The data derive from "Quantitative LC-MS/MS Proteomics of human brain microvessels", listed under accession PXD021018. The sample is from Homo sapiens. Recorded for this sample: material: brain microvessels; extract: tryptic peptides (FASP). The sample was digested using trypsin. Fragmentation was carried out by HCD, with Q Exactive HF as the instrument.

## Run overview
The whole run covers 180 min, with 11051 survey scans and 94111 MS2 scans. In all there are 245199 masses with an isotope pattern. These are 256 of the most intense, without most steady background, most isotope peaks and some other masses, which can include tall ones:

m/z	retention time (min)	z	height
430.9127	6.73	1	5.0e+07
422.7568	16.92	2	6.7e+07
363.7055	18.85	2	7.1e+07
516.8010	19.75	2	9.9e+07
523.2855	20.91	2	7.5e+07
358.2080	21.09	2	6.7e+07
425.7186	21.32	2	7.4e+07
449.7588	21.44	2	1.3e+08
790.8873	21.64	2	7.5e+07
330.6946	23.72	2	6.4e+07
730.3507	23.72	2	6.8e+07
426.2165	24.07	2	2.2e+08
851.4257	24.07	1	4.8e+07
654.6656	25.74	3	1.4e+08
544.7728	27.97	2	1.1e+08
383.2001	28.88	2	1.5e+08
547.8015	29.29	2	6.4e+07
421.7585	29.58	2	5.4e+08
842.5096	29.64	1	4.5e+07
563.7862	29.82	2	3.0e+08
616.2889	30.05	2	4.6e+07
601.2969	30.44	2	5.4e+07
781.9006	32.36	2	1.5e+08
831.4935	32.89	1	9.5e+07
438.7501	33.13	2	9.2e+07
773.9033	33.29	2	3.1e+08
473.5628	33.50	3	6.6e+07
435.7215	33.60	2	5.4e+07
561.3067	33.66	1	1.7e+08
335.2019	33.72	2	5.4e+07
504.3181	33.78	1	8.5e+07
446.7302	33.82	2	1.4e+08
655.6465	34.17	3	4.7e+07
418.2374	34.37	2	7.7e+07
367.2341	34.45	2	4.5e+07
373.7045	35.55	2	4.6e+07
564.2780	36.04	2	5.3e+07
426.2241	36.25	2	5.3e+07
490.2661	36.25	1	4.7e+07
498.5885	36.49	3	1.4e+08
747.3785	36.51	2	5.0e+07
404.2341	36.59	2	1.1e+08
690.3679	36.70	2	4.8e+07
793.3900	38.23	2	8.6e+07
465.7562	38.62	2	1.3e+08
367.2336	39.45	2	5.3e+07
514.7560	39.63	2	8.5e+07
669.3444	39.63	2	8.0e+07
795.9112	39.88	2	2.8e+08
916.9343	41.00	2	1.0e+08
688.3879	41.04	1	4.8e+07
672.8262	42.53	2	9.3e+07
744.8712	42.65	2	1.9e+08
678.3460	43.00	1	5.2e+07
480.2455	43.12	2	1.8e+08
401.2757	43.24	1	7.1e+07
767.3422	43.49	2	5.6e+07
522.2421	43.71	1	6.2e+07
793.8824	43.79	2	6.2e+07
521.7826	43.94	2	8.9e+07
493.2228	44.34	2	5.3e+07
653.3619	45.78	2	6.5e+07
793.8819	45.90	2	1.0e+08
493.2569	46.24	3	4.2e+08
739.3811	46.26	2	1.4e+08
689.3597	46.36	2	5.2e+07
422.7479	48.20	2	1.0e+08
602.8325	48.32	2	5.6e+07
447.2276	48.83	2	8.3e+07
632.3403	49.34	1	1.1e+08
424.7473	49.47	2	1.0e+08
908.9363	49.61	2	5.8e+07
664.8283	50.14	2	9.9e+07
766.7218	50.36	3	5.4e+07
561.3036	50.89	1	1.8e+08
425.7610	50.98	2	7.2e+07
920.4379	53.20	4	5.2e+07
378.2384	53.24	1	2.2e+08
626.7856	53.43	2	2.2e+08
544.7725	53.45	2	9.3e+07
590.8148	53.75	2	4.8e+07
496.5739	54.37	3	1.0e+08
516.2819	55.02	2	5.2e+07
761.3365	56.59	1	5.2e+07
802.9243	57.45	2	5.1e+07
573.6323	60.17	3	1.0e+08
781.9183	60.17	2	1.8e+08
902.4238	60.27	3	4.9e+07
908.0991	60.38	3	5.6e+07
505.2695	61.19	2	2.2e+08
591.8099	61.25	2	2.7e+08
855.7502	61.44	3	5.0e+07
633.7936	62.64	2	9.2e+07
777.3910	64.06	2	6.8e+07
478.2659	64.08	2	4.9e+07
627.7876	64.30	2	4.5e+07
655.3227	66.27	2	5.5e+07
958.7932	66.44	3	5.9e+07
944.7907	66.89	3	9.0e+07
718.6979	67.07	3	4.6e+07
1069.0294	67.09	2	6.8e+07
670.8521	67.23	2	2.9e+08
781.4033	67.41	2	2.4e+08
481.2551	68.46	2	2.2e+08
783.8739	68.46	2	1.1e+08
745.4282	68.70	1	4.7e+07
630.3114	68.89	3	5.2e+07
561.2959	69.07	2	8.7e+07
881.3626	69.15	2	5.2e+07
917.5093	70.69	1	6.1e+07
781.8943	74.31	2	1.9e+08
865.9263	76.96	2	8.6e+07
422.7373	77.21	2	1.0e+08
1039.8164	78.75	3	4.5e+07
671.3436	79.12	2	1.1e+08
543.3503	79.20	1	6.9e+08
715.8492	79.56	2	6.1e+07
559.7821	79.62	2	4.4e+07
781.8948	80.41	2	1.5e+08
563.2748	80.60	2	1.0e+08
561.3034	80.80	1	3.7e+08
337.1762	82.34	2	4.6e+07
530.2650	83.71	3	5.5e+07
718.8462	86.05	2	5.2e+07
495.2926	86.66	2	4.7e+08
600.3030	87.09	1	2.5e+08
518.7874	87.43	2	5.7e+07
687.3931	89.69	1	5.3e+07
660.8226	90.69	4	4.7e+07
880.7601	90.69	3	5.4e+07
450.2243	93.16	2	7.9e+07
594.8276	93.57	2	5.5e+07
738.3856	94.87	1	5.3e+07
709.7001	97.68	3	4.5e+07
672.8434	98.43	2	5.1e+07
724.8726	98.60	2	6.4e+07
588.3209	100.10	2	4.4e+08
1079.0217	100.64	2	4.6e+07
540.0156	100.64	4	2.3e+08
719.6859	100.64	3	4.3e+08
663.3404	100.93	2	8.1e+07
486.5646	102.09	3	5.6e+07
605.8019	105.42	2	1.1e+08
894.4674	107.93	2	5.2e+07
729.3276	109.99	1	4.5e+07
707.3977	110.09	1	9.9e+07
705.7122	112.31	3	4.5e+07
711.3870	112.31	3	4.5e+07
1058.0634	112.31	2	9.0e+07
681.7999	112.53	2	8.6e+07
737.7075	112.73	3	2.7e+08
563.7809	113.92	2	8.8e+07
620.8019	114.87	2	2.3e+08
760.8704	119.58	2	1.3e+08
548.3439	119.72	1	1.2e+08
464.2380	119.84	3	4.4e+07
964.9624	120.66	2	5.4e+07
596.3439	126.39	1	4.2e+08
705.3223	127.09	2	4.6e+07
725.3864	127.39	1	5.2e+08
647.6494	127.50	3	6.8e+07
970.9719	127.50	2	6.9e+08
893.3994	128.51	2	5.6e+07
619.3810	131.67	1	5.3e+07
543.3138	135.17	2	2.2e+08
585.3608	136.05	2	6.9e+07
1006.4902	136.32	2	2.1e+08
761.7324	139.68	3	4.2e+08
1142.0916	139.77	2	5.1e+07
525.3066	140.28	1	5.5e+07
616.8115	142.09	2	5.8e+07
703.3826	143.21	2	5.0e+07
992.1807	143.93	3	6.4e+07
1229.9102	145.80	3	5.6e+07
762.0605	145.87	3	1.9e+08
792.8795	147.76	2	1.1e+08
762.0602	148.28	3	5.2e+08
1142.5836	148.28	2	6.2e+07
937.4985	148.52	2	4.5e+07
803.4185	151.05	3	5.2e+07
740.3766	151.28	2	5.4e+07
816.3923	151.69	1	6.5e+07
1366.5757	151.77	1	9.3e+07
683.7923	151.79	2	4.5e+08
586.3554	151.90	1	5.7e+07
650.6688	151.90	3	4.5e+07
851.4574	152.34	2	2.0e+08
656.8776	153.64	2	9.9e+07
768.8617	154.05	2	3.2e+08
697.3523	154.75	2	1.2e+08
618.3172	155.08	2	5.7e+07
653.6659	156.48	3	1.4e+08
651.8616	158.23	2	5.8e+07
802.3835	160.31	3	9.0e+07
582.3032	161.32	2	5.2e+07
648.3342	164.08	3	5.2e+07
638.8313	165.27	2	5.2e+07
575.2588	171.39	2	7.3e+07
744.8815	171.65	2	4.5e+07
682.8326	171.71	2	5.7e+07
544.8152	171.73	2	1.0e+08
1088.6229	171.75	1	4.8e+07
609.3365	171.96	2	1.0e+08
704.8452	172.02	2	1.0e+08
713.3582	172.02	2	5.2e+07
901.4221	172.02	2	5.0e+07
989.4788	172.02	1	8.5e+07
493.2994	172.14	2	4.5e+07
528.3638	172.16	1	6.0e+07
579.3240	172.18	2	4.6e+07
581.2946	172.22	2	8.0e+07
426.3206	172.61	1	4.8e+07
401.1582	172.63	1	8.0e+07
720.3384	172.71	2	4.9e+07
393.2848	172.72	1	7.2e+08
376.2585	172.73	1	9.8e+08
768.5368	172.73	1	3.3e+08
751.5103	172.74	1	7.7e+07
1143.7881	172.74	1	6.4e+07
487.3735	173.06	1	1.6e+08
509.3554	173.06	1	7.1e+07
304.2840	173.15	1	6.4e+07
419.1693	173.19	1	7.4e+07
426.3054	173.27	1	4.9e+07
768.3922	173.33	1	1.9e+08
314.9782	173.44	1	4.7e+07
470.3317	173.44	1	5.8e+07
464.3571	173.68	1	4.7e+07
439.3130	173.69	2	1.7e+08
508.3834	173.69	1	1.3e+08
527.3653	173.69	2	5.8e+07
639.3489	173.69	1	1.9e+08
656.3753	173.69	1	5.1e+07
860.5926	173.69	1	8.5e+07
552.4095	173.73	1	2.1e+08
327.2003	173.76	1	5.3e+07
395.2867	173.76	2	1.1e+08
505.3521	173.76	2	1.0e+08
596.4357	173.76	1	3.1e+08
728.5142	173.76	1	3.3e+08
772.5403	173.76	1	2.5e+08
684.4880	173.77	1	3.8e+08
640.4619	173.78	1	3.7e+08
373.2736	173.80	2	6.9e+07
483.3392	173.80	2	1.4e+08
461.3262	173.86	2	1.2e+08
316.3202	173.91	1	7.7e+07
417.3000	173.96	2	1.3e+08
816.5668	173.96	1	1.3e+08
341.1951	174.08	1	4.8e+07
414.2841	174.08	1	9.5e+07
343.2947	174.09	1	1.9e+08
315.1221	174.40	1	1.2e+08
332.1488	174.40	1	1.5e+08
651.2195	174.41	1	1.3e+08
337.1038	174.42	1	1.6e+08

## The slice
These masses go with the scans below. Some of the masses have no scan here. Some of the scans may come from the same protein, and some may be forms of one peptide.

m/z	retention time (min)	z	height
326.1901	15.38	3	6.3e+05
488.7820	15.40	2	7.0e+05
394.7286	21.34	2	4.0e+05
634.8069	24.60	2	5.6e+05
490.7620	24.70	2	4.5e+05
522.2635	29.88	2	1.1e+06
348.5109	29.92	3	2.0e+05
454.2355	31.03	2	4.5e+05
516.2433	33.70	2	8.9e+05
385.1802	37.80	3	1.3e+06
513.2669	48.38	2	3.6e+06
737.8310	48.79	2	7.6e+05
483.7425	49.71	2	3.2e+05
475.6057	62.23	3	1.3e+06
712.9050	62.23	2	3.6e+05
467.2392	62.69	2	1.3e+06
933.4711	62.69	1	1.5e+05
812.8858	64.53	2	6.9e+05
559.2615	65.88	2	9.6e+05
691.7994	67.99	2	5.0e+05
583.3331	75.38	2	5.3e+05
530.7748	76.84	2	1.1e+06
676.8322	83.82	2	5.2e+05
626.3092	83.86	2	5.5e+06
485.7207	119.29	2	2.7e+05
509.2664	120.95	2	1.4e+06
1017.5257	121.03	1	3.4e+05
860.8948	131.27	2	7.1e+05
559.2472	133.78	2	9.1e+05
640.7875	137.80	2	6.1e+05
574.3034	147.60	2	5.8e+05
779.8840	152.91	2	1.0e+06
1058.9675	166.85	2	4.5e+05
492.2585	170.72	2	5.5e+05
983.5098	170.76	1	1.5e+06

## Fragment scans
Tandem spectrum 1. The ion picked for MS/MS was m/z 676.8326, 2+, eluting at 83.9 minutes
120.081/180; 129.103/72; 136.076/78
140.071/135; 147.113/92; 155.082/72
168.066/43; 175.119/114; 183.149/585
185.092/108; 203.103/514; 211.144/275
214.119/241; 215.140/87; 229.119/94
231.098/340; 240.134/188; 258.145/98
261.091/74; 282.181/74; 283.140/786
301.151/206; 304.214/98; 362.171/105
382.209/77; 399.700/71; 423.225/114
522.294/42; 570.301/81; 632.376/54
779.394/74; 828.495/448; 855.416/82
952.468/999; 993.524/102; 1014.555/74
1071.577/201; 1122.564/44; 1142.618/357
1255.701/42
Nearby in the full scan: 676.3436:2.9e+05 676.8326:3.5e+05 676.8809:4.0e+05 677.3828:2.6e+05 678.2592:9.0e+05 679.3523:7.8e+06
Matches:
#1 TEETLQEVFEK, probability 0.99
Source protein: Nucleolin (NCL, P19338)
Peak assignments: 203.103 -> a2, 231.098 -> b2, 120.081 -> imm(F), 423.225 -> y3, 993.524 -> y8, 258.145 -> y2-H2O, 147.113 -> y1, 779.394 -> y6, 129.103 -> y1-H2O, 1122.564 -> y9, 522.294 -> y4

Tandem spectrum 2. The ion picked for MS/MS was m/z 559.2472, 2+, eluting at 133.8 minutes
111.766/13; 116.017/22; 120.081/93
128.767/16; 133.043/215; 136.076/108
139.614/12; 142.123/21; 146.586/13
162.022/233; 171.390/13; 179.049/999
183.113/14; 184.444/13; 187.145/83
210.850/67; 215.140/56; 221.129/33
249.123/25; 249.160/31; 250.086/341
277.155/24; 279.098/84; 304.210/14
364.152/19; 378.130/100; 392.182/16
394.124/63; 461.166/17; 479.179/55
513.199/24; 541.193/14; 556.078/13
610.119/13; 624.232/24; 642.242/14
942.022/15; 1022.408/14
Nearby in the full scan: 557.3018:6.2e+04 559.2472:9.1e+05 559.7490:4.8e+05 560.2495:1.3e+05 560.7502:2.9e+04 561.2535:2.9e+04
Matches:
#1 ITFDDYIAC(cam), probability 0.30
Source protein: Sorcin (SRI, P30626), if the peptide is right
Peak assignments: 179.049 -> y1, 250.086 -> y2, 133.043 -> imm(C(cam)), 136.076 -> imm(Y), 378.130 -> FDD internal, 120.081 -> imm(F), 279.098 -> DY internal, 187.145 -> a2, 394.124 -> DDY internal, 215.140 -> b2, 479.179 -> TFDD internal, 221.129 -> TF-CO internal, 249.160 -> YI-CO internal, 249.123 -> TF internal, 277.155 -> YI internal, 364.152 -> TFD internal, 392.182 -> DYI internal, 541.193 -> FDDY internal

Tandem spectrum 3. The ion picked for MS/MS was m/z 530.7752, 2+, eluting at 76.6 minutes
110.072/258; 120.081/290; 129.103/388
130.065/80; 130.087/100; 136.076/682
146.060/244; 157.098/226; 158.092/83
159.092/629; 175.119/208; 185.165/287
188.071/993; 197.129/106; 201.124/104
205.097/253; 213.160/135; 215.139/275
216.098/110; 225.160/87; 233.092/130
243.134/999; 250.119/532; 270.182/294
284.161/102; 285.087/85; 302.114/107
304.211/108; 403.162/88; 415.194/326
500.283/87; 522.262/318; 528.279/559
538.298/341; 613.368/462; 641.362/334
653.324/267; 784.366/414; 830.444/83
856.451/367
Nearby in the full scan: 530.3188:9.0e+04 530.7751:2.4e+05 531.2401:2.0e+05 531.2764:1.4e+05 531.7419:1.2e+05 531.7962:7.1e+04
Matches:
#1 REELITNW, probability 0.95
Source protein: Spectrin alpha chain, non-erythrocytic 1 (SPTAN1, Q13813)
Peak assignments: 159.092 -> imm(W), 528.279 -> b4, 613.368 -> a5, 856.451 -> b7, 641.362 -> b5, 415.194 -> b3, 522.262 -> p-NH3(2+), 205.097 -> y1, 302.114 -> y2-NH3, 403.162 -> y3-NH3, 500.283 -> a4

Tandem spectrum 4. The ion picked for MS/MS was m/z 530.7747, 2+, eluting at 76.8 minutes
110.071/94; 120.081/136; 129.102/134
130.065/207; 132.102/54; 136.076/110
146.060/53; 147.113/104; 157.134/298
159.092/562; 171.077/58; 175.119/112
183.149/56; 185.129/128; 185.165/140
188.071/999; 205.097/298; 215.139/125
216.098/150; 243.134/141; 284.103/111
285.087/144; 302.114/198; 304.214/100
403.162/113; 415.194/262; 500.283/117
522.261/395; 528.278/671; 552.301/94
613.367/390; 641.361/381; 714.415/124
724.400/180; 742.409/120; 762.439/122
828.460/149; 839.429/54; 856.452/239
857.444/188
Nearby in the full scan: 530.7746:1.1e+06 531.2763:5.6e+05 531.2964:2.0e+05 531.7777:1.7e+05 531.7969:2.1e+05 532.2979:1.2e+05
Same precursor as scan 3 and at about the same time. Recurring here: scan 3's b3, b4, b5, b7 and y1.
Matches:
#1 REELITNW, probability 0.99
Source protein: Spectrin alpha chain, non-erythrocytic 1 (SPTAN1, Q13813)
Peak assignments: 528.278 -> b4, 159.092 -> imm(W), 522.261 -> p-NH3(2+), 613.367 -> a5, 641.361 -> b5, 205.097 -> y1, 415.194 -> b3, 856.452 -> b7, 302.114 -> y2-NH3, 724.400 -> b6-H2O, 216.098 -> TN internal, 828.460 -> a7, 243.134 -> EL internal, 215.139 -> IT internal, 714.415 -> a6, 742.409 -> b6, 500.283 -> a4, 403.162 -> y3-NH3, 839.429 -> b7-NH3

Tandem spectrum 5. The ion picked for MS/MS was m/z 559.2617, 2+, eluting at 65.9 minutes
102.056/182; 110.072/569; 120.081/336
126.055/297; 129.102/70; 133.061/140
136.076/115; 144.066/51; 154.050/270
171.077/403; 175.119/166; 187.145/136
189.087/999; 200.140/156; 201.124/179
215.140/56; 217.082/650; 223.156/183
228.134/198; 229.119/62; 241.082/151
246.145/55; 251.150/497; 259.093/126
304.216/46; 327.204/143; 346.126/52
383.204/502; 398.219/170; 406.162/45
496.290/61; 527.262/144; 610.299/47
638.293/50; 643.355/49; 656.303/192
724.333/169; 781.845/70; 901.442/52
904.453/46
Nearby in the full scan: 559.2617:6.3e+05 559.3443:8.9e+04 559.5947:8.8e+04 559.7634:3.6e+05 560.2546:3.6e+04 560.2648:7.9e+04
Matches:
#1 SEEEFIHIN, probability 0.99
Source protein: Lysine--tRNA ligase (KARS1, Q15046)
Peak assignments: 189.087 -> a2, 217.082 -> b2, 110.072 -> imm(H), 383.204 -> y3, 251.150 -> IH internal, 120.081 -> imm(F), 228.134 -> y2-H2O, 223.156 -> IH-CO internal, 102.056 -> imm(E), 398.219 -> FIH internal, 241.082 -> EE-H2O internal, 527.262 -> EFIH internal, 133.061 -> y1, 259.093 -> EE internal, 229.119 -> y2-NH3, 496.290 -> y4, 246.145 -> y2, 346.126 -> b3, 901.442 -> y7, 643.355 -> y5, 406.162 -> EEF internal

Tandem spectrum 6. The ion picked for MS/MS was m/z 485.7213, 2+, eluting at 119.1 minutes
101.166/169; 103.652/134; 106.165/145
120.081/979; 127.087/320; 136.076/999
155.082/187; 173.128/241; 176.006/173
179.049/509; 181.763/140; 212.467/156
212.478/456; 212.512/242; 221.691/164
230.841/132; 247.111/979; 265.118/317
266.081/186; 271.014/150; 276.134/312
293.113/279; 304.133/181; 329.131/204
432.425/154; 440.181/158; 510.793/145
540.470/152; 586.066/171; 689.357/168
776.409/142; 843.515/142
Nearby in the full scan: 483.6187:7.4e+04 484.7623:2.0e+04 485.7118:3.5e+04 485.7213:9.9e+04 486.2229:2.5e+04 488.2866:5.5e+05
Matches:
#1 YEFQVGPM, probability 0.95
Source protein: Integrin alpha-3 (ITGA3, P26006)
Peak assignments: 136.076 -> imm(Y), 120.081 -> imm(F), 247.111 -> y2, 127.087 -> GP-CO internal, 265.118 -> a2, 276.134 -> FQ internal, 293.113 -> b2, 155.082 -> GP internal, 304.133 -> y3, 440.181 -> b3

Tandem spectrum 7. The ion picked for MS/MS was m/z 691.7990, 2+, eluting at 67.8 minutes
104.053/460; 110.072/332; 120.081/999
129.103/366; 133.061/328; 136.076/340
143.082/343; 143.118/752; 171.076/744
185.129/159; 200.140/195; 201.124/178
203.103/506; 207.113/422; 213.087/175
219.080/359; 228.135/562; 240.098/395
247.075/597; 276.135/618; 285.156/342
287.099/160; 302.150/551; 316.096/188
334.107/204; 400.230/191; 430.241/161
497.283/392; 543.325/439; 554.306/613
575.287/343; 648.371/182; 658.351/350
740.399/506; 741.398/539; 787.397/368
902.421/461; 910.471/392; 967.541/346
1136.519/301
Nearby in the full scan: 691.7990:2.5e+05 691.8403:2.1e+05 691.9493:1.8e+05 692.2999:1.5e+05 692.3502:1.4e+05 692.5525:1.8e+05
Matches:
#1 MDSFDEDLARPS, probability 0.99
Source protein: Thyroid hormone receptor-associated protein 3 (THRAP3, Q9Y2W1)
Peak assignments: 120.081 -> imm(F), 247.075 -> b2, 203.103 -> y2, 902.421 -> y8, 104.053 -> imm(M), 543.325 -> y5, 787.397 -> y7, 219.080 -> a2, 658.351 -> y6, 1136.519 -> y10, 334.107 -> b3, 316.096 -> b3-H2O, 430.241 -> y4

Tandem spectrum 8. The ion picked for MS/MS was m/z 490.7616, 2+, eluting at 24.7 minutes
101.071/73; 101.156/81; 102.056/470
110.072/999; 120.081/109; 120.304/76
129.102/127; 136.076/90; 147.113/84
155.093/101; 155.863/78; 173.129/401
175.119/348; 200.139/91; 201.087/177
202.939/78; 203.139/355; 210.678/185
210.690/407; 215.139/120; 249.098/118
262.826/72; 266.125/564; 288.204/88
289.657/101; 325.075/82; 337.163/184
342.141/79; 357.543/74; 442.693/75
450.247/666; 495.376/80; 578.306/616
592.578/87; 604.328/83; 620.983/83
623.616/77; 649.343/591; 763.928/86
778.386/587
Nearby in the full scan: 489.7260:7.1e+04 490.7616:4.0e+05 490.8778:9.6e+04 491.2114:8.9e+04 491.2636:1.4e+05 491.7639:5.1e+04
Matches:
#1 HQALQAEIA, probability 0.99
Source protein: Spectrin alpha chain, non-erythrocytic 1 (SPTAN1, Q13813)
Peak assignments: 110.072 -> imm(H), 450.247 -> b4, 578.306 -> b5, 649.343 -> b6, 778.386 -> b7, 266.125 -> b2, 102.056 -> imm(E), 203.139 -> y2, 337.163 -> b3, 201.087 -> AE internal, 249.098 -> b2-NH3, 289.657 -> b5(2+), 101.071 -> imm(Q)

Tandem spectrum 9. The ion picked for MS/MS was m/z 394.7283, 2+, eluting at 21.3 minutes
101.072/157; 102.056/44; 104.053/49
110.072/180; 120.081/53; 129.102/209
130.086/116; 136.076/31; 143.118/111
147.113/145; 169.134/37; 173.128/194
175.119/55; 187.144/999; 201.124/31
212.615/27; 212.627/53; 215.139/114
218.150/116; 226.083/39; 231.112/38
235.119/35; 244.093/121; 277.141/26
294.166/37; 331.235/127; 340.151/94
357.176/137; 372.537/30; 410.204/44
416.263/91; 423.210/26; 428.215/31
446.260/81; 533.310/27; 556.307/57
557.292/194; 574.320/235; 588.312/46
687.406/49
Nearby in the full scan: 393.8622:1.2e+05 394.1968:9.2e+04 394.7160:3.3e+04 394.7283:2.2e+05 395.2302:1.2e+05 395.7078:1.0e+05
Matches:
#1 TLQDLAK, probability 0.99
Source protein: Glutathione hydrolase 5 proenzyme (GGT5, P36269) (or a close relative)
Peak assignments: 187.144 -> a2, 574.320 -> y5, 129.102 -> y1-H2O, 557.292 -> y5-NH3, 101.072 -> imm(Q), 147.113 -> y1, 357.176 -> LQD internal, 331.235 -> y3, 244.093 -> QD internal, 130.086 -> y1-NH3, 218.150 -> y2, 215.139 -> b2, 446.260 -> y4, 556.307 -> y5-H2O, 687.406 -> y6, 428.215 -> QDLA internal, 201.124 -> y2-NH3

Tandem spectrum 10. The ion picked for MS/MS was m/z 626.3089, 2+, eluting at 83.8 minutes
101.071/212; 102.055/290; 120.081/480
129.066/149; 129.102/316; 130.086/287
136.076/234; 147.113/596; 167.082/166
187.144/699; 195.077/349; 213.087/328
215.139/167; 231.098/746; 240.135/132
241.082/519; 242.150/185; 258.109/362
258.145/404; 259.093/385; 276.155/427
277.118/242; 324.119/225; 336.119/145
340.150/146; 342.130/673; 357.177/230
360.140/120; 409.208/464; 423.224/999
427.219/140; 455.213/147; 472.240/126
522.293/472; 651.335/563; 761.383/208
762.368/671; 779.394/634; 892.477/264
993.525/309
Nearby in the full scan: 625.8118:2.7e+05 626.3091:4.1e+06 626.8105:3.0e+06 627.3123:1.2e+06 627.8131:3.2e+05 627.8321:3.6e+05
Compared with scan 1, the neutral mass is about 101.05 Da lighter. The peaks in common include that scan's y1, y3, y4, y6 and y8.
Matches:
#1 EETLQEVFEK, probability 0.99
Source protein: Nucleolin (NCL, P19338)
Peak assignments: 423.224 -> y3, 231.098 -> a2, 187.144 -> TL-CO internal, 342.130 -> b3-H2O, 762.368 -> y6-NH3, 779.394 -> y6, 147.113 -> y1, 651.335 -> y5, 241.082 -> b2-H2O, 120.081 -> imm(F), 522.293 -> y4, 276.155 -> y2, 258.145 -> y2-H2O, 259.093 -> b2, 258.109 -> QE internal, 129.102 -> y1-H2O, 993.525 -> y8, 102.055 -> a1, 130.086 -> y1-NH3, 892.477 -> y7, 277.118 -> FE internal, 357.177 -> QEV internal, 101.071 -> imm(Q), 761.383 -> y6-H2O, 242.150 -> LQ internal, 215.139 -> TL internal, 455.213 -> b4-H2O, 472.240 -> ETLQ internal, 360.140 -> b3

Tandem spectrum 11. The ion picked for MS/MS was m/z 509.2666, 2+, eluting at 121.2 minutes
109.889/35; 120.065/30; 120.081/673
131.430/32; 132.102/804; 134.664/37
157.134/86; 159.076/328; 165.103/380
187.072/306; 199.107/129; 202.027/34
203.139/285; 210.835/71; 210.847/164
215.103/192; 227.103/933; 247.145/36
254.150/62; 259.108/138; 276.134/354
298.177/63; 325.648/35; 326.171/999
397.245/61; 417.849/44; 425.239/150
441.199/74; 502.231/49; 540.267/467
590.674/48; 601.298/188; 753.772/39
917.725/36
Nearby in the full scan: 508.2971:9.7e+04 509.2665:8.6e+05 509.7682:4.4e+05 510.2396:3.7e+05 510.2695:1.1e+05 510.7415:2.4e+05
Matches:
#1 FQPEVVDAL, probability 0.99
Source protein: Glutathione hydrolase 5 proenzyme (GGT5, P36269)
Peak assignments: 326.171 -> PEV internal, 132.102 -> y1, 120.081 -> imm(F), 540.267 -> PEVVD internal, 276.134 -> b2, 203.139 -> y2, 601.298 -> b5, 425.239 -> PEVV internal, 259.108 -> b2-NH3, 502.231 -> b4

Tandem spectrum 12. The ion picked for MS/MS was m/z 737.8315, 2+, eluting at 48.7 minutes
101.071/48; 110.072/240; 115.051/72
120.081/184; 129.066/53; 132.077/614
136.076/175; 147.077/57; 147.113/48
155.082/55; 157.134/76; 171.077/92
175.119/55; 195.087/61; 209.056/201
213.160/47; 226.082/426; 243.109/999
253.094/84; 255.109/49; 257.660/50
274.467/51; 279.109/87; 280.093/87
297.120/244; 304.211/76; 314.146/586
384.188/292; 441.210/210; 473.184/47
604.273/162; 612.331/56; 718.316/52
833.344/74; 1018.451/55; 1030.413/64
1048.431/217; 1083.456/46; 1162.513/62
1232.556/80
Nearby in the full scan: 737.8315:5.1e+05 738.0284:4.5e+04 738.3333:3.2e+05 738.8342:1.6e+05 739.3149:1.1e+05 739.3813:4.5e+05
Matches:
#1 NQALNTDNYGHDL, probability 0.99
Source protein: Spectrin alpha chain, non-erythrocytic 1 (SPTAN1, Q13813)
Peak assignments: 243.109 -> b2, 314.146 -> b3, 226.082 -> b2-NH3, 384.188 -> y3, 297.120 -> b3-NH3, 110.072 -> imm(H), 1048.431 -> y9, 441.210 -> y4, 136.076 -> imm(Y), 604.273 -> y5, 253.094 -> HD internal, 1232.556 -> y11, 833.344 -> y7, 1030.413 -> y9-H2O, 195.087 -> GH internal, 718.316 -> y6, 101.071 -> imm(Q)

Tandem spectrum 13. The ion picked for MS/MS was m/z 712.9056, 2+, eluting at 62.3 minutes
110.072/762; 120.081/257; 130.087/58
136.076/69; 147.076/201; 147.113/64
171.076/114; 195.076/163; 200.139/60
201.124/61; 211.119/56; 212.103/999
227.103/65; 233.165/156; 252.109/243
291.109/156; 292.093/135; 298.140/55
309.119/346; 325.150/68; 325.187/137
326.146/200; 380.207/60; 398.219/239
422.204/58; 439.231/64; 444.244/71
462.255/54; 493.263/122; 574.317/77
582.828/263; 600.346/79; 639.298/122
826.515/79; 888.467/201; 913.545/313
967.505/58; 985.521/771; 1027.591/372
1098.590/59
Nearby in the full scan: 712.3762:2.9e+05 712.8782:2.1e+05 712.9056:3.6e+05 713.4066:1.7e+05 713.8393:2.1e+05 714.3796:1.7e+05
Matches:
#1 FLHNSILRPSLQ, probability 0.99
Source protein: Glutathione hydrolase 5 proenzyme (GGT5, P36269)
Peak assignments: 110.072 -> imm(H), 1027.591 -> y9, 913.545 -> y8, 582.828 -> y10(2+), 120.081 -> imm(F), 398.219 -> b3, 147.076 -> y1, 233.165 -> a2, 600.346 -> y5, 826.515 -> y7, 574.317 -> b10-H2O(2+), 444.244 -> y4, 380.207 -> b3-H2O

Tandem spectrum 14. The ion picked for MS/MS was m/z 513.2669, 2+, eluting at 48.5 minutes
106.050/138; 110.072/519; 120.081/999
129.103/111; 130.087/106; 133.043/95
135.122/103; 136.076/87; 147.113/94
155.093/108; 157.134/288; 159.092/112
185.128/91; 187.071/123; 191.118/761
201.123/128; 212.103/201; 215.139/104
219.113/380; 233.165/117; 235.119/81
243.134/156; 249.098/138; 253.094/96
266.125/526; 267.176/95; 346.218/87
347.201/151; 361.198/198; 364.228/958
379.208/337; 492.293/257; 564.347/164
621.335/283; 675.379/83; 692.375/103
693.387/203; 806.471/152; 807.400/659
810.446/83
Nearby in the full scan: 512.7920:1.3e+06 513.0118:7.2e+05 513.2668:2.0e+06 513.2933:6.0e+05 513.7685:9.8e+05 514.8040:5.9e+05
Matches:
#1 HQLLEADIS, probability 0.99
Source protein: Spectrin alpha chain, non-erythrocytic 1 (SPTAN1, Q13813)
Peak assignments: 807.400 -> b7, 266.125 -> b2, 110.072 -> imm(H), 379.208 -> b3, 621.335 -> b5, 492.293 -> b4, 361.198 -> b3-H2O, 106.050 -> y1, 249.098 -> b2-NH3, 201.123 -> y2-H2O, 692.375 -> b6

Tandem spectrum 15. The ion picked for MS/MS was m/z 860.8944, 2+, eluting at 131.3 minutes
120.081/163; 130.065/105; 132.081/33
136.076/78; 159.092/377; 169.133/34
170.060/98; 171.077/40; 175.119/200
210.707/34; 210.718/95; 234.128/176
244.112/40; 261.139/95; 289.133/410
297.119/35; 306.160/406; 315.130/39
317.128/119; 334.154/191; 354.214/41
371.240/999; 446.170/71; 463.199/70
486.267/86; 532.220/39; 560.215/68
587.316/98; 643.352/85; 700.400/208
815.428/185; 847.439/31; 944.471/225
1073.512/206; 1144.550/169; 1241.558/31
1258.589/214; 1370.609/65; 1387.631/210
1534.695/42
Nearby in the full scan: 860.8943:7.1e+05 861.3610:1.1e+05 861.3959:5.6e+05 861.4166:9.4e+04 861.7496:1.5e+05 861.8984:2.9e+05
Matches:
#1 WFENAEEDLTDPVR, probability 0.99
Source protein: Spectrin alpha chain, non-erythrocytic 1 (SPTAN1, Q13813)
Peak assignments: 371.240 -> y3, 306.160 -> a2, 159.092 -> imm(W), 944.471 -> y8, 1258.589 -> y11, 1387.631 -> y12, 700.400 -> y6, 1073.512 -> y9, 175.119 -> y1, 334.154 -> b2, 815.428 -> y7, 1144.550 -> y10, 120.081 -> imm(F), 587.316 -> y5, 486.267 -> y4, 463.199 -> b3, 560.215 -> b4-NH3, 1370.609 -> y12-NH3, 1534.695 -> y13, 354.214 -> y3-NH3, 315.130 -> ENA internal, 297.119 -> ENA-H2O internal, 1241.558 -> y11-NH3

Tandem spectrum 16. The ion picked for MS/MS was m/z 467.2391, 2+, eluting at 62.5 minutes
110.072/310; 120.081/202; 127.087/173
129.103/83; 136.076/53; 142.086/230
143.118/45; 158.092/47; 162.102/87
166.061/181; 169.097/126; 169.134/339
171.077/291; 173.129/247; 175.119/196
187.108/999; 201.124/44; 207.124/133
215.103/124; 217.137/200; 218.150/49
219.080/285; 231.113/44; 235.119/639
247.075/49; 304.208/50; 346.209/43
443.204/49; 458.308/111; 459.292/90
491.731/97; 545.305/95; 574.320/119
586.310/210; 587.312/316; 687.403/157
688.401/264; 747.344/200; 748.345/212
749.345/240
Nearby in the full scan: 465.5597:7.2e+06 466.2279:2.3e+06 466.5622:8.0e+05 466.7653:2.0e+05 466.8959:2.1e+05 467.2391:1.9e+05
Matches:
#1 DMLDLGAAK, probability 0.90
Source protein: ATP synthase F(1) complex subunit delta, mitochondrial (ATP5F1D, P30049)
Peak assignments: 219.080 -> a2, 687.403 -> y7, 574.320 -> y6, 459.292 -> y5, 129.103 -> y1-H2O, 247.075 -> b2, 218.150 -> y2, 201.124 -> y2-NH3, 346.209 -> y4

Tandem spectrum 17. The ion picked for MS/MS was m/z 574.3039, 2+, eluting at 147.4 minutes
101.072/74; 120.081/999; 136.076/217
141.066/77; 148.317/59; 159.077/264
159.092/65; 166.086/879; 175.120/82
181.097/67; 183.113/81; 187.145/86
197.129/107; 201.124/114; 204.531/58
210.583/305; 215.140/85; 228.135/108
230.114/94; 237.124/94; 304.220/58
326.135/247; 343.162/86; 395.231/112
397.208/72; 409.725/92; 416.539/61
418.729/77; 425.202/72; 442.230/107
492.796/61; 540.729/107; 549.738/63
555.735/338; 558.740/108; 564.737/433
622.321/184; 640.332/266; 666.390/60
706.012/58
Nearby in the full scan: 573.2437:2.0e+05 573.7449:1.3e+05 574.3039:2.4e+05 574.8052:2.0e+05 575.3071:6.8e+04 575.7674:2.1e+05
Matches:
#1 QVDVPTLTGAF, probability 0.99
Source protein: ATP synthase F(1) complex subunit delta, mitochondrial (ATP5F1D, P30049)
Peak assignments: 120.081 -> imm(F), 166.086 -> y1, 640.332 -> b6, 159.077 -> TG internal, 326.135 -> b3-NH3, 622.321 -> b6-H2O, 228.135 -> b2, 442.230 -> b4, 197.129 -> VP internal, 230.114 -> TGA internal, 237.124 -> y2, 187.145 -> TL-CO internal, 343.162 -> b3, 215.140 -> TL internal, 141.066 -> TG-H2O internal, 101.072 -> a1, 425.202 -> b4-NH3

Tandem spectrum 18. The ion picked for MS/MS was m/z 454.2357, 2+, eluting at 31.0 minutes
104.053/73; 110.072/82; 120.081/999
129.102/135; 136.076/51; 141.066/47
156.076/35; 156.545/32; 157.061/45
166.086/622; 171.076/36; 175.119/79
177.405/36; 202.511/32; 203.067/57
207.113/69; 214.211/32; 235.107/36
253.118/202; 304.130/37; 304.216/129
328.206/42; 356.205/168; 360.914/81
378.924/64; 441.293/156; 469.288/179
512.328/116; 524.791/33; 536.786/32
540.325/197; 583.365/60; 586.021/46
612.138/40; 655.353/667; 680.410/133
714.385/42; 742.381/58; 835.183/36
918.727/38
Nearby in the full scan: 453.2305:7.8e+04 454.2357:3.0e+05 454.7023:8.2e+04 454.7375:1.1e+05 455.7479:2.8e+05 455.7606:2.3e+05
Matches:
#1 RAQLADSF, probability 0.98
Source protein: Spectrin alpha chain, non-erythrocytic 1 (SPTAN1, Q13813)
Peak assignments: 120.081 -> imm(F), 655.353 -> b6, 166.086 -> y1, 253.118 -> y2, 540.325 -> b5, 469.288 -> b4, 356.205 -> b3, 441.293 -> a4, 512.328 -> a5, 742.381 -> b7, 203.067 -> DS internal, 328.206 -> a3, 714.385 -> a7, 235.107 -> y2-H2O

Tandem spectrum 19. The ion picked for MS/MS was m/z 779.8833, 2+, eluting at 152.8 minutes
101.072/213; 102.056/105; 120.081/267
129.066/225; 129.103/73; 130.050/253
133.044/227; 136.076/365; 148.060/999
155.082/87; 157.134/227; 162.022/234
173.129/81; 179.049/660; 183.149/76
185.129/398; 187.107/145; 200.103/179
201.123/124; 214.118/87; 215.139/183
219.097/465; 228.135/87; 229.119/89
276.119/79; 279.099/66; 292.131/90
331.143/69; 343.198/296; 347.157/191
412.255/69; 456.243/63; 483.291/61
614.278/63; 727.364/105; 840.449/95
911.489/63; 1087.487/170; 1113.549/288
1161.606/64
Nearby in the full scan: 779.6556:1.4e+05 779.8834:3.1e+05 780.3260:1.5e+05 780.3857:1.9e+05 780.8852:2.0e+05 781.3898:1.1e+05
Matches:
#1 ALINADELASDVAGAE, probability 0.99
Source protein: Spectrin alpha chain, non-erythrocytic 1 (SPTAN1, Q13813)
Peak assignments: 148.060 -> y1, 219.097 -> y2, 185.129 -> b2, 1113.549 -> b11, 130.050 -> y1-H2O, 157.134 -> a2, 129.066 -> AG internal, 101.072 -> AG-CO internal, 347.157 -> y4, 200.103 -> AGA internal, 727.364 -> b7, 102.056 -> imm(E), 840.449 -> b8, 228.135 -> IN internal, 276.119 -> y3, 412.255 -> b4, 911.489 -> b9, 483.291 -> b5

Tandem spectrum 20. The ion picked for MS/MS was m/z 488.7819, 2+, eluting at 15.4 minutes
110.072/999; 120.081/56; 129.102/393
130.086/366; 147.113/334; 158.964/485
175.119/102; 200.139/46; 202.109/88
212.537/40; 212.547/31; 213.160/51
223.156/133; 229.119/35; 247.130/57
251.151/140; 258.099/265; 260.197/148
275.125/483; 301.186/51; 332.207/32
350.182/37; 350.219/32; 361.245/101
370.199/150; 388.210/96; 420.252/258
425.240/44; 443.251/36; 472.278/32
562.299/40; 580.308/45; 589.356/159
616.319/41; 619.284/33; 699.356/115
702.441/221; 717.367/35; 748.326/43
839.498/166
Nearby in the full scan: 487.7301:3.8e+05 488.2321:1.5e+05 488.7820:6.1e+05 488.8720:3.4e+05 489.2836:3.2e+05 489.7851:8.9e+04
Matches:
#1 HHLVETLK, probability 0.99
Source protein: Glutathione hydrolase 5 proenzyme (GGT5, P36269)
Peak assignments: 110.072 -> imm(H), 275.125 -> b2, 129.102 -> y1-H2O, 130.086 -> y1-NH3, 147.113 -> y1, 420.252 -> y7(2+), 702.441 -> y6, 839.498 -> y7, 589.356 -> y5, 370.199 -> b3-H2O, 260.197 -> y2, 251.151 -> HL internal, 223.156 -> HL-CO internal, 699.356 -> b6-H2O, 361.245 -> y3, 388.210 -> b3, 247.130 -> a2, 213.160 -> LV internal, 616.319 -> b5, 350.182 -> b6-H2O(2+), 443.251 -> LVET internal, 229.119 -> VE internal, 717.367 -> b6, 472.278 -> y4-H2O, 350.219 -> HLV internal

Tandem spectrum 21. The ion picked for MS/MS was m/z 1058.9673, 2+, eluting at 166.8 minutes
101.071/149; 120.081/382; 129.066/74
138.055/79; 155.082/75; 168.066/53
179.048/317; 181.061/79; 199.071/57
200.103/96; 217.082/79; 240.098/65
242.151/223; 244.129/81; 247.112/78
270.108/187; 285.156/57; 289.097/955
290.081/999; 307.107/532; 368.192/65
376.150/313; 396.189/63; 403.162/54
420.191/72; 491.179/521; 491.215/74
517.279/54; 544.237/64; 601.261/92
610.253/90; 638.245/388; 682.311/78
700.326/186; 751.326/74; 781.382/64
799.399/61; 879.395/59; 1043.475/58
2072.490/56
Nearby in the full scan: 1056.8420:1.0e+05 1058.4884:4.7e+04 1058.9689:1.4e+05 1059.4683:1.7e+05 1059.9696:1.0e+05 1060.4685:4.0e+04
Matches:
#1 DTAQQGVVNFPYDDFIQC(cam), probability 0.90
Source protein: Sorcin (SRI, P30626)
Peak assignments: 290.081 -> y2-NH3, 289.097 -> y2-H2O, 307.107 -> y2, 491.179 -> PYDD internal, 638.245 -> PYDDF internal, 120.081 -> imm(F), 179.048 -> y1, 376.150 -> PYD internal, 242.151 -> IQ internal, 270.108 -> b3-H2O, 700.326 -> b7, 101.071 -> imm(Q), 200.103 -> AQ internal, 601.261 -> b6, 217.082 -> b2, 682.311 -> b7-H2O, 751.326 -> PYDDFI internal, 491.215 -> DDFI internal, 420.191 -> y3, 544.237 -> b5, 781.382 -> b8-H2O, 799.399 -> b8, 1043.475 -> b10-NH3, 285.156 -> QGV internal, 199.071 -> b2-H2O, 403.162 -> y3-NH3

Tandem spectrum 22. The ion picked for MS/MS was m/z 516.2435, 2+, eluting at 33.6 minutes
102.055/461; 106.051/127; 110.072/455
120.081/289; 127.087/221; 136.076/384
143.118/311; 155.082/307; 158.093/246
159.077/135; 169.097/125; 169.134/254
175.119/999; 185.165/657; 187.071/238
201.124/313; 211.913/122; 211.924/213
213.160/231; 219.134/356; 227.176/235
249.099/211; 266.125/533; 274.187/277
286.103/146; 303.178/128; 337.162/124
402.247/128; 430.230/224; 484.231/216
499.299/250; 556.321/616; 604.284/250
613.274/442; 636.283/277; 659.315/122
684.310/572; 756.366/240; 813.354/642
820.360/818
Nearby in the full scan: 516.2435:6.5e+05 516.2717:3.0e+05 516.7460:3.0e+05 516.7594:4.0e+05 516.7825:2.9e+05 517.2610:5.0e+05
Matches:
#1 HQAFEAELS, probability 0.99
Source protein: Spectrin alpha chain, non-erythrocytic 1 (SPTAN1, Q13813)
Peak assignments: 813.354 -> b7, 684.310 -> b6, 266.125 -> b2, 102.055 -> imm(E), 110.072 -> imm(H), 613.274 -> b5, 219.134 -> y2, 201.124 -> y2-H2O, 120.081 -> imm(F), 484.231 -> b4, 249.099 -> b2-NH3, 106.051 -> y1, 337.162 -> b3

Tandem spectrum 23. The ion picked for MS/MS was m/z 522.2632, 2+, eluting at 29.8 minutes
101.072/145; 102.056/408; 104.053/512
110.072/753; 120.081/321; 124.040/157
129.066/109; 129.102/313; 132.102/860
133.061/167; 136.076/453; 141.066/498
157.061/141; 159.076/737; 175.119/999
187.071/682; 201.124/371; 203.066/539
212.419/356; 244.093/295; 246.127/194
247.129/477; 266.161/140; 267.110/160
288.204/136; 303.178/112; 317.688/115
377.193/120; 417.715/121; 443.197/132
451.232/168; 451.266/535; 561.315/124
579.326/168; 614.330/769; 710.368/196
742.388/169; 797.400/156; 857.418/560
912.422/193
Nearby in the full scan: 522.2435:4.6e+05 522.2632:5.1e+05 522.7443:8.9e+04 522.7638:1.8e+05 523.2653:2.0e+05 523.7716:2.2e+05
Matches:
#1 KHEALMSDL, probability 0.99
Source protein: Spectrin alpha chain, non-erythrocytic 1 (SPTAN1, Q13813)
Peak assignments: 132.102 -> y1, 110.072 -> imm(H), 104.053 -> imm(M), 247.129 -> y2, 102.056 -> imm(E), 710.368 -> b6, 912.422 -> b8, 451.232 -> HEAL internal, 579.326 -> b5, 797.400 -> b7, 266.161 -> b2, 561.315 -> b5-H2O, 377.193 -> b3-H2O

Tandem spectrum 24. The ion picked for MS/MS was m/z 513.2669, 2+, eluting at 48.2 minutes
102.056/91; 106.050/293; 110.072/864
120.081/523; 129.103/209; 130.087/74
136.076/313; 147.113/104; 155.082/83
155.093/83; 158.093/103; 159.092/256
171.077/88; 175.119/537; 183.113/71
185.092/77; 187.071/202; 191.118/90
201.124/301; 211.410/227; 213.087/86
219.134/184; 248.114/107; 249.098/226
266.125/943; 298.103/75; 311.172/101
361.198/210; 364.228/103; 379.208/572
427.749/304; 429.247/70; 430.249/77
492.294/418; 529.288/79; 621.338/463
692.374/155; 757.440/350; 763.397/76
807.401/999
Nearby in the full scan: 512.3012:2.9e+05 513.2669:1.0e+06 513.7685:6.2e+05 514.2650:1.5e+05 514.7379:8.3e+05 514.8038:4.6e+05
The same precursor as scan 14 and at about the same time. Shared peaks include that scan's b2, b3, b4, b5, b6, b7 and y1.
Matches:
#1 HQLLEADIS, probability 0.99
Source protein: Spectrin alpha chain, non-erythrocytic 1 (SPTAN1, Q13813)
Peak assignments: 807.401 -> b7, 266.125 -> b2, 110.072 -> imm(H), 379.208 -> b3, 621.338 -> b5, 492.294 -> b4, 201.124 -> y2-H2O, 106.050 -> y1, 249.098 -> b2-NH3, 361.198 -> b3-H2O, 187.071 -> AD internal, 219.134 -> y2, 692.374 -> b6, 248.114 -> b2-H2O, 311.172 -> b5(2+), 102.056 -> imm(E)

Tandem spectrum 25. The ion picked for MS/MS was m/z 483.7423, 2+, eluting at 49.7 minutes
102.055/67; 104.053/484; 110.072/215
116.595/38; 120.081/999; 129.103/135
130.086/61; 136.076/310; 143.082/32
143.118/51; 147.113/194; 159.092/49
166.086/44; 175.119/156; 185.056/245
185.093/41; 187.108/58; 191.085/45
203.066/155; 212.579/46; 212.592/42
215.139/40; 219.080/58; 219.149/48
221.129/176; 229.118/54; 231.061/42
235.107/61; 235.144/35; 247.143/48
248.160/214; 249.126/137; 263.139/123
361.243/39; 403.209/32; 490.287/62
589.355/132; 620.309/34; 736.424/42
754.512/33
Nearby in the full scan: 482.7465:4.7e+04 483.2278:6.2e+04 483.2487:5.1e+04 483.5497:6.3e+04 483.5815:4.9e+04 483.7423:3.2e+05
Matches:
#1 DDFVEITK, probability 0.99
Source protein: Wolframin (WFS1, O76024)
Peak assignments: 120.081 -> imm(F), 248.160 -> y2, 147.113 -> y1, 203.066 -> a2, 129.103 -> y1-H2O, 589.355 -> y5, 102.055 -> imm(E), 490.287 -> y4, 130.086 -> y1-NH3, 736.424 -> y6, 231.061 -> b2, 361.243 -> y3

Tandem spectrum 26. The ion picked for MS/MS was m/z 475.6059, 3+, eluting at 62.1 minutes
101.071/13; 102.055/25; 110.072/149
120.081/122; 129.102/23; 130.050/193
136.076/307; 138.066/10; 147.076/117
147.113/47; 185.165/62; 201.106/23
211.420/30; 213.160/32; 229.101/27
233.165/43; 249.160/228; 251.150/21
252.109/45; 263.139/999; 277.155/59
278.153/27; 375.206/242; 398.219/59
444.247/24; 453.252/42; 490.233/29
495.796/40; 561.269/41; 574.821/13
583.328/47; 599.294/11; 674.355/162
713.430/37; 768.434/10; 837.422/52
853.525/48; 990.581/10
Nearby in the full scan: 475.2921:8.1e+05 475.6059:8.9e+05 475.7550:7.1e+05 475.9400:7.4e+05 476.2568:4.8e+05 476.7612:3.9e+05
Same neutral mass as scan 13, in a different charge state and at about the same time. Recurring here: scan 13's b3, y1 and y4.
Matches:
#1 FLHNSILRPSLQ, probability 0.99
Source protein: Glutathione hydrolase 5 proenzyme (GGT5, P36269)
Peak assignments: 130.050 -> y1-NH3, 110.072 -> imm(H), 120.081 -> imm(F), 147.076 -> y1, 398.219 -> b3, 583.328 -> b10(2+), 233.165 -> a2, 713.430 -> y6, 444.247 -> y4, 101.071 -> imm(Q), 599.294 -> b5

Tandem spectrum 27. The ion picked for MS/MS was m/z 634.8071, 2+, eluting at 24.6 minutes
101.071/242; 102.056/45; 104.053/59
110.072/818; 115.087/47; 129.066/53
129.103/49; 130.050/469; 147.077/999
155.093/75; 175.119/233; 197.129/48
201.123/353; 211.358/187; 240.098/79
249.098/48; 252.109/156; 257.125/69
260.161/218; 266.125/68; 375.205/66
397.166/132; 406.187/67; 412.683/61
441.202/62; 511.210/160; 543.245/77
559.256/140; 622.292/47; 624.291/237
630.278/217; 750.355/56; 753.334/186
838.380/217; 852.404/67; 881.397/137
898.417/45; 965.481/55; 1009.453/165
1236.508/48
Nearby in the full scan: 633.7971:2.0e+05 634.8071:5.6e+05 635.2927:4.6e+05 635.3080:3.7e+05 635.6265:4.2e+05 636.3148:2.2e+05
Matches:
#1 MQHNLEQQIQ, probability 0.99
Source protein: Spectrin alpha chain, non-erythrocytic 1 (SPTAN1, Q13813) (or a close relative)
Peak assignments: 147.077 -> y1, 110.072 -> imm(H), 130.050 -> y1-NH3, 101.071 -> imm(Q), 624.291 -> b5, 260.161 -> y2, 753.334 -> b6, 1009.453 -> b8, 511.210 -> b4, 252.109 -> HN internal, 881.397 -> b7, 397.166 -> b3, 257.125 -> QQ internal, 266.125 -> QH internal, 441.202 -> b7(2+), 104.053 -> imm(M), 129.066 -> y1-H2O, 102.056 -> imm(E)

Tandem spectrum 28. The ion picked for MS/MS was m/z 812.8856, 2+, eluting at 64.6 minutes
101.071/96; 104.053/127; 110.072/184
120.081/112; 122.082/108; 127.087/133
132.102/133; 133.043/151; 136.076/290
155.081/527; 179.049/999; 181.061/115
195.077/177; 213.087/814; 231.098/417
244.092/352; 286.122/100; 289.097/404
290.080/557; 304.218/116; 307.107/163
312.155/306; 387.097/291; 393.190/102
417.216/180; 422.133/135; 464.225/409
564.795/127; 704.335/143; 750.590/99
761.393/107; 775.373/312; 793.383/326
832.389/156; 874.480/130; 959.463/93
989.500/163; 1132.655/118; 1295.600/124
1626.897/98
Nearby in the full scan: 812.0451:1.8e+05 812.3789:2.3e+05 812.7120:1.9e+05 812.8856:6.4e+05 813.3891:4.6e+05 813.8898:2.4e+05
Matches:
#1 ETVPASHAPSLLDQC(cam), probability 0.90
Source protein: Glutathione hydrolase 5 proenzyme (GGT5, P36269)
Peak assignments: 179.049 -> y1, 213.087 -> b2-H2O, 290.080 -> y2-NH3, 231.098 -> b2, 464.225 -> PASHA internal, 289.097 -> y2-H2O, 244.092 -> DQ internal, 793.383 -> b8, 775.373 -> b8-H2O, 312.155 -> b3-H2O, 110.072 -> imm(H), 307.107 -> y2, 832.389 -> y7, 133.043 -> imm(C(cam)), 704.335 -> b7-H2O, 422.133 -> y3, 1295.600 -> y12, 393.190 -> PASH internal, 101.071 -> imm(Q), 959.463 -> b10-H2O

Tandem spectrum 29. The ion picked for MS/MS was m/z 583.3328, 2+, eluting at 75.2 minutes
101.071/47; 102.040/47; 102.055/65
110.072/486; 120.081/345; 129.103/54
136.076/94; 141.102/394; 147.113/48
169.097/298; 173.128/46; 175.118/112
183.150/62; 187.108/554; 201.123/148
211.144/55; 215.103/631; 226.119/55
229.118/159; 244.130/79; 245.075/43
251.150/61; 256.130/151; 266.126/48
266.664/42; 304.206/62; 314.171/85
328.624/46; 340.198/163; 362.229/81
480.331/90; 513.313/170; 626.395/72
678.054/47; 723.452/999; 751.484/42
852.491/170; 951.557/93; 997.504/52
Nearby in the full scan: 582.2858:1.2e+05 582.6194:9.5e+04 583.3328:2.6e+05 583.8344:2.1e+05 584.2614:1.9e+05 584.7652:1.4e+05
Matches:
#1 DVVEPLLRPQ, probability 0.99
Source protein: Valine--tRNA ligase (VARS1, P26640)
Peak assignments: 723.452 -> y6, 215.103 -> b2, 187.108 -> a2, 513.313 -> y4, 852.491 -> y7, 229.118 -> VE internal, 201.123 -> VE-CO internal, 951.557 -> y8, 480.331 -> PLLR internal, 314.171 -> b3, 362.229 -> y6(2+), 244.130 -> y2, 626.395 -> y5, 102.055 -> imm(E), 183.150 -> PL-CO internal, 226.119 -> y2-H2O, 211.144 -> PL internal, 101.071 -> imm(Q)

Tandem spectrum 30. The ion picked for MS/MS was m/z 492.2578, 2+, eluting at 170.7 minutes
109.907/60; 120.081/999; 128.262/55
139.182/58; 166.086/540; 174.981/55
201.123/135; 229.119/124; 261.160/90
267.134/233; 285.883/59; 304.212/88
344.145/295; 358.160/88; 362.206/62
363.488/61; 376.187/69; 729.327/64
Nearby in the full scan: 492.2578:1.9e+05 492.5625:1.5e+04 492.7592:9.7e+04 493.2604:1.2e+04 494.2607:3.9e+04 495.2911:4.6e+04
Matches:
#1 VEDLFLTF, probability 0.98
Source protein: Spectrin alpha chain, non-erythrocytic 1 (SPTAN1, Q13813)
Peak assignments: 120.081 -> imm(F), 166.086 -> y1, 344.145 -> b3, 267.134 -> y2, 201.123 -> a2, 229.119 -> b2, 261.160 -> LF internal, 358.160 -> EDL internal, 376.187 -> DLF internal, 362.206 -> y3-H2O

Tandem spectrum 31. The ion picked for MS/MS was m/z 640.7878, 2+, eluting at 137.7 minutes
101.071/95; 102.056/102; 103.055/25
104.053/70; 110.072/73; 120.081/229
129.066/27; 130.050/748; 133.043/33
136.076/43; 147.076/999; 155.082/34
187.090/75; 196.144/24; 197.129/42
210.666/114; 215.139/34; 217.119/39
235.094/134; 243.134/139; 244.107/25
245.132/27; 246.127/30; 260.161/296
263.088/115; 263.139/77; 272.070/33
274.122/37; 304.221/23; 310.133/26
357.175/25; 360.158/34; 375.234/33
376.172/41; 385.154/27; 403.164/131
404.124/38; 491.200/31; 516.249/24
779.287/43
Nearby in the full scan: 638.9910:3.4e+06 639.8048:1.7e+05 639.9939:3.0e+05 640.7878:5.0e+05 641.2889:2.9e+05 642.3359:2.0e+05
Matches:
#1 MMLDQC(cam)LELQ, probability 0.99
Source protein: Spectrin alpha chain, non-erythrocytic 1 (SPTAN1, Q13813)
Peak assignments: 147.076 -> y1, 130.050 -> y1-NH3, 260.161 -> y2, 243.134 -> y2-NH3, 235.094 -> a2, 403.164 -> C(cam)LE internal, 263.088 -> b2, 102.056 -> imm(E), 101.071 -> imm(Q), 104.053 -> imm(M), 779.287 -> b6, 376.172 -> b3, 404.124 -> DQC(cam) internal, 274.122 -> C(cam)L internal, 360.158 -> MLD internal, 133.043 -> imm(C(cam)), 491.200 -> b4, 246.127 -> C(cam)L-CO internal, 245.132 -> ML internal, 385.154 -> C(cam)LE-H2O internal, 129.066 -> y1-H2O, 357.175 -> LDQ internal, 516.249 -> C(cam)LEL internal

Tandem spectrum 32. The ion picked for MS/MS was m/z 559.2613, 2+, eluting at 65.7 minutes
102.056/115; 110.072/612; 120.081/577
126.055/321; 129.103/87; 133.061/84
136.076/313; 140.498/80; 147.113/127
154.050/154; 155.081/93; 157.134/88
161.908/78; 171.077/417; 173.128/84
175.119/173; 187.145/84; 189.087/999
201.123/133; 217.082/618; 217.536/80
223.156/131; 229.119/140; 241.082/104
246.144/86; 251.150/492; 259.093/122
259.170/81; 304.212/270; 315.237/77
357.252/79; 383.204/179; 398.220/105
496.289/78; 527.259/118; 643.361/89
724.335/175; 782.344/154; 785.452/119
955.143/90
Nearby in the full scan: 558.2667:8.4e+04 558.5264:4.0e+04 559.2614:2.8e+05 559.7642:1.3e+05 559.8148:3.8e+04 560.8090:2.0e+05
Same precursor as scan 5 and at about the same time. Recurring here: scan 5's b2, y1, y2, y3, y4 and y5.
Matches:
#1 SEEEFIHIN, probability 0.99
Source protein: Lysine--tRNA ligase (KARS1, Q15046)
Peak assignments: 189.087 -> a2, 217.082 -> b2, 110.072 -> imm(H), 120.081 -> imm(F), 251.150 -> IH internal, 383.204 -> y3, 229.119 -> y2-NH3, 223.156 -> IH-CO internal, 259.093 -> EE internal, 527.259 -> EFIH internal, 102.056 -> imm(E), 398.220 -> FIH internal, 241.082 -> EE-H2O internal, 643.361 -> y5, 246.144 -> y2, 133.061 -> y1, 496.289 -> y4

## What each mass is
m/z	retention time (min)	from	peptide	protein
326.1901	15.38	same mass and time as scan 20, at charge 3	HHLVETLK	GGT5
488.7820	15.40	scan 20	HHLVETLK	GGT5
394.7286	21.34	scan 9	TLQDLAK	GGT5 (or a close relative)
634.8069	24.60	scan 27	MQHNLEQQIQ	SPTAN1 (or a close relative)
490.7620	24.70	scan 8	HQALQAEIA	SPTAN1
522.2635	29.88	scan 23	KHEALMSDL	SPTAN1
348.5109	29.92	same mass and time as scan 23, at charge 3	KHEALMSDL	SPTAN1
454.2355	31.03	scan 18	RAQLADSF	SPTAN1
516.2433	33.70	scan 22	HQAFEAELS	SPTAN1
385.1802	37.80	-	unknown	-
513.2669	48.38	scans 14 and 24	HQLLEADIS	SPTAN1
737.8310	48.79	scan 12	NQALNTDNYGHDL	SPTAN1
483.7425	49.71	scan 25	DDFVEITK	WFS1
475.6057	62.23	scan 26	FLHNSILRPSLQ	GGT5
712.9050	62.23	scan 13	FLHNSILRPSLQ	GGT5
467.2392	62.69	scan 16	DMLDLGAAK	ATP5F1D
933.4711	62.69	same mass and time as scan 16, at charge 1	DMLDLGAAK	ATP5F1D
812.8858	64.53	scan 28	ETVPASHAPSLLDQC(cam)	GGT5
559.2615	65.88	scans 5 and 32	SEEEFIHIN	KARS1
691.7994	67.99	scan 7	MDSFDEDLARPS	THRAP3
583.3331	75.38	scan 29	DVVEPLLRPQ	VARS1
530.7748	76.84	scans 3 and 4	REELITNW	SPTAN1
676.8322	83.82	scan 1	TEETLQEVFEK	NCL
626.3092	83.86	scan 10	EETLQEVFEK	NCL
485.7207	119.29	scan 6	YEFQVGPM	ITGA3
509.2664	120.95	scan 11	FQPEVVDAL	GGT5
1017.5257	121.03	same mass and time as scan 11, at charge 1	FQPEVVDAL	GGT5
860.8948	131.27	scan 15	WFENAEEDLTDPVR	SPTAN1
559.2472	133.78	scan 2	ITFDDYIAC(cam) (only a guess)	SRI, if the peptide is right
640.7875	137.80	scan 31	MMLDQC(cam)LELQ	SPTAN1
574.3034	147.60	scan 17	QVDVPTLTGAF	ATP5F1D
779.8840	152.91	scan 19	ALINADELASDVAGAE	SPTAN1
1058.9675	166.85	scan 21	DTAQQGVVNFPYDDFIQC(cam)	SRI
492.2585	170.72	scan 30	VEDLFLTF	SPTAN1
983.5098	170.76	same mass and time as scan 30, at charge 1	VEDLFLTF	SPTAN1

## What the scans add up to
- Scans 1 and 10: 2 peptides of Nucleolin (NCL, P19338). These scans cover residues 498-508 of its 710 residues.
- Scans 3, 4, 8, 12, 14, 15, 18, 19, 22, 23, 24, 27, 30 and 31: 12 peptides of Spectrin alpha chain, non-erythrocytic 1 (SPTAN1, Q13813). These scans cover residues 336-343, 382-397, 566-573, 614-622, 826-834, 931-939, 1253-1265, 1439-1448, 1700-1708, 2089-2096, 2106-2119 and 2304-2313 of its 2472 residues. 1 of the peptides could also come from a close relative.
- Scans 9, 11, 13, 20, 26 and 28: 5 peptides of Glutathione hydrolase 5 proenzyme (GGT5, P36269). These scans cover residues 111-125, 183-194, 256-271 and 320-327 of its 586 residues. 1 of the peptides could also come from a close relative.
- Scans 16 and 17: 2 peptides of ATP synthase F(1) complex subunit delta, mitochondrial (ATP5F1D, P30049). These scans cover residues 57-67 and 123-131 of its 168 residues.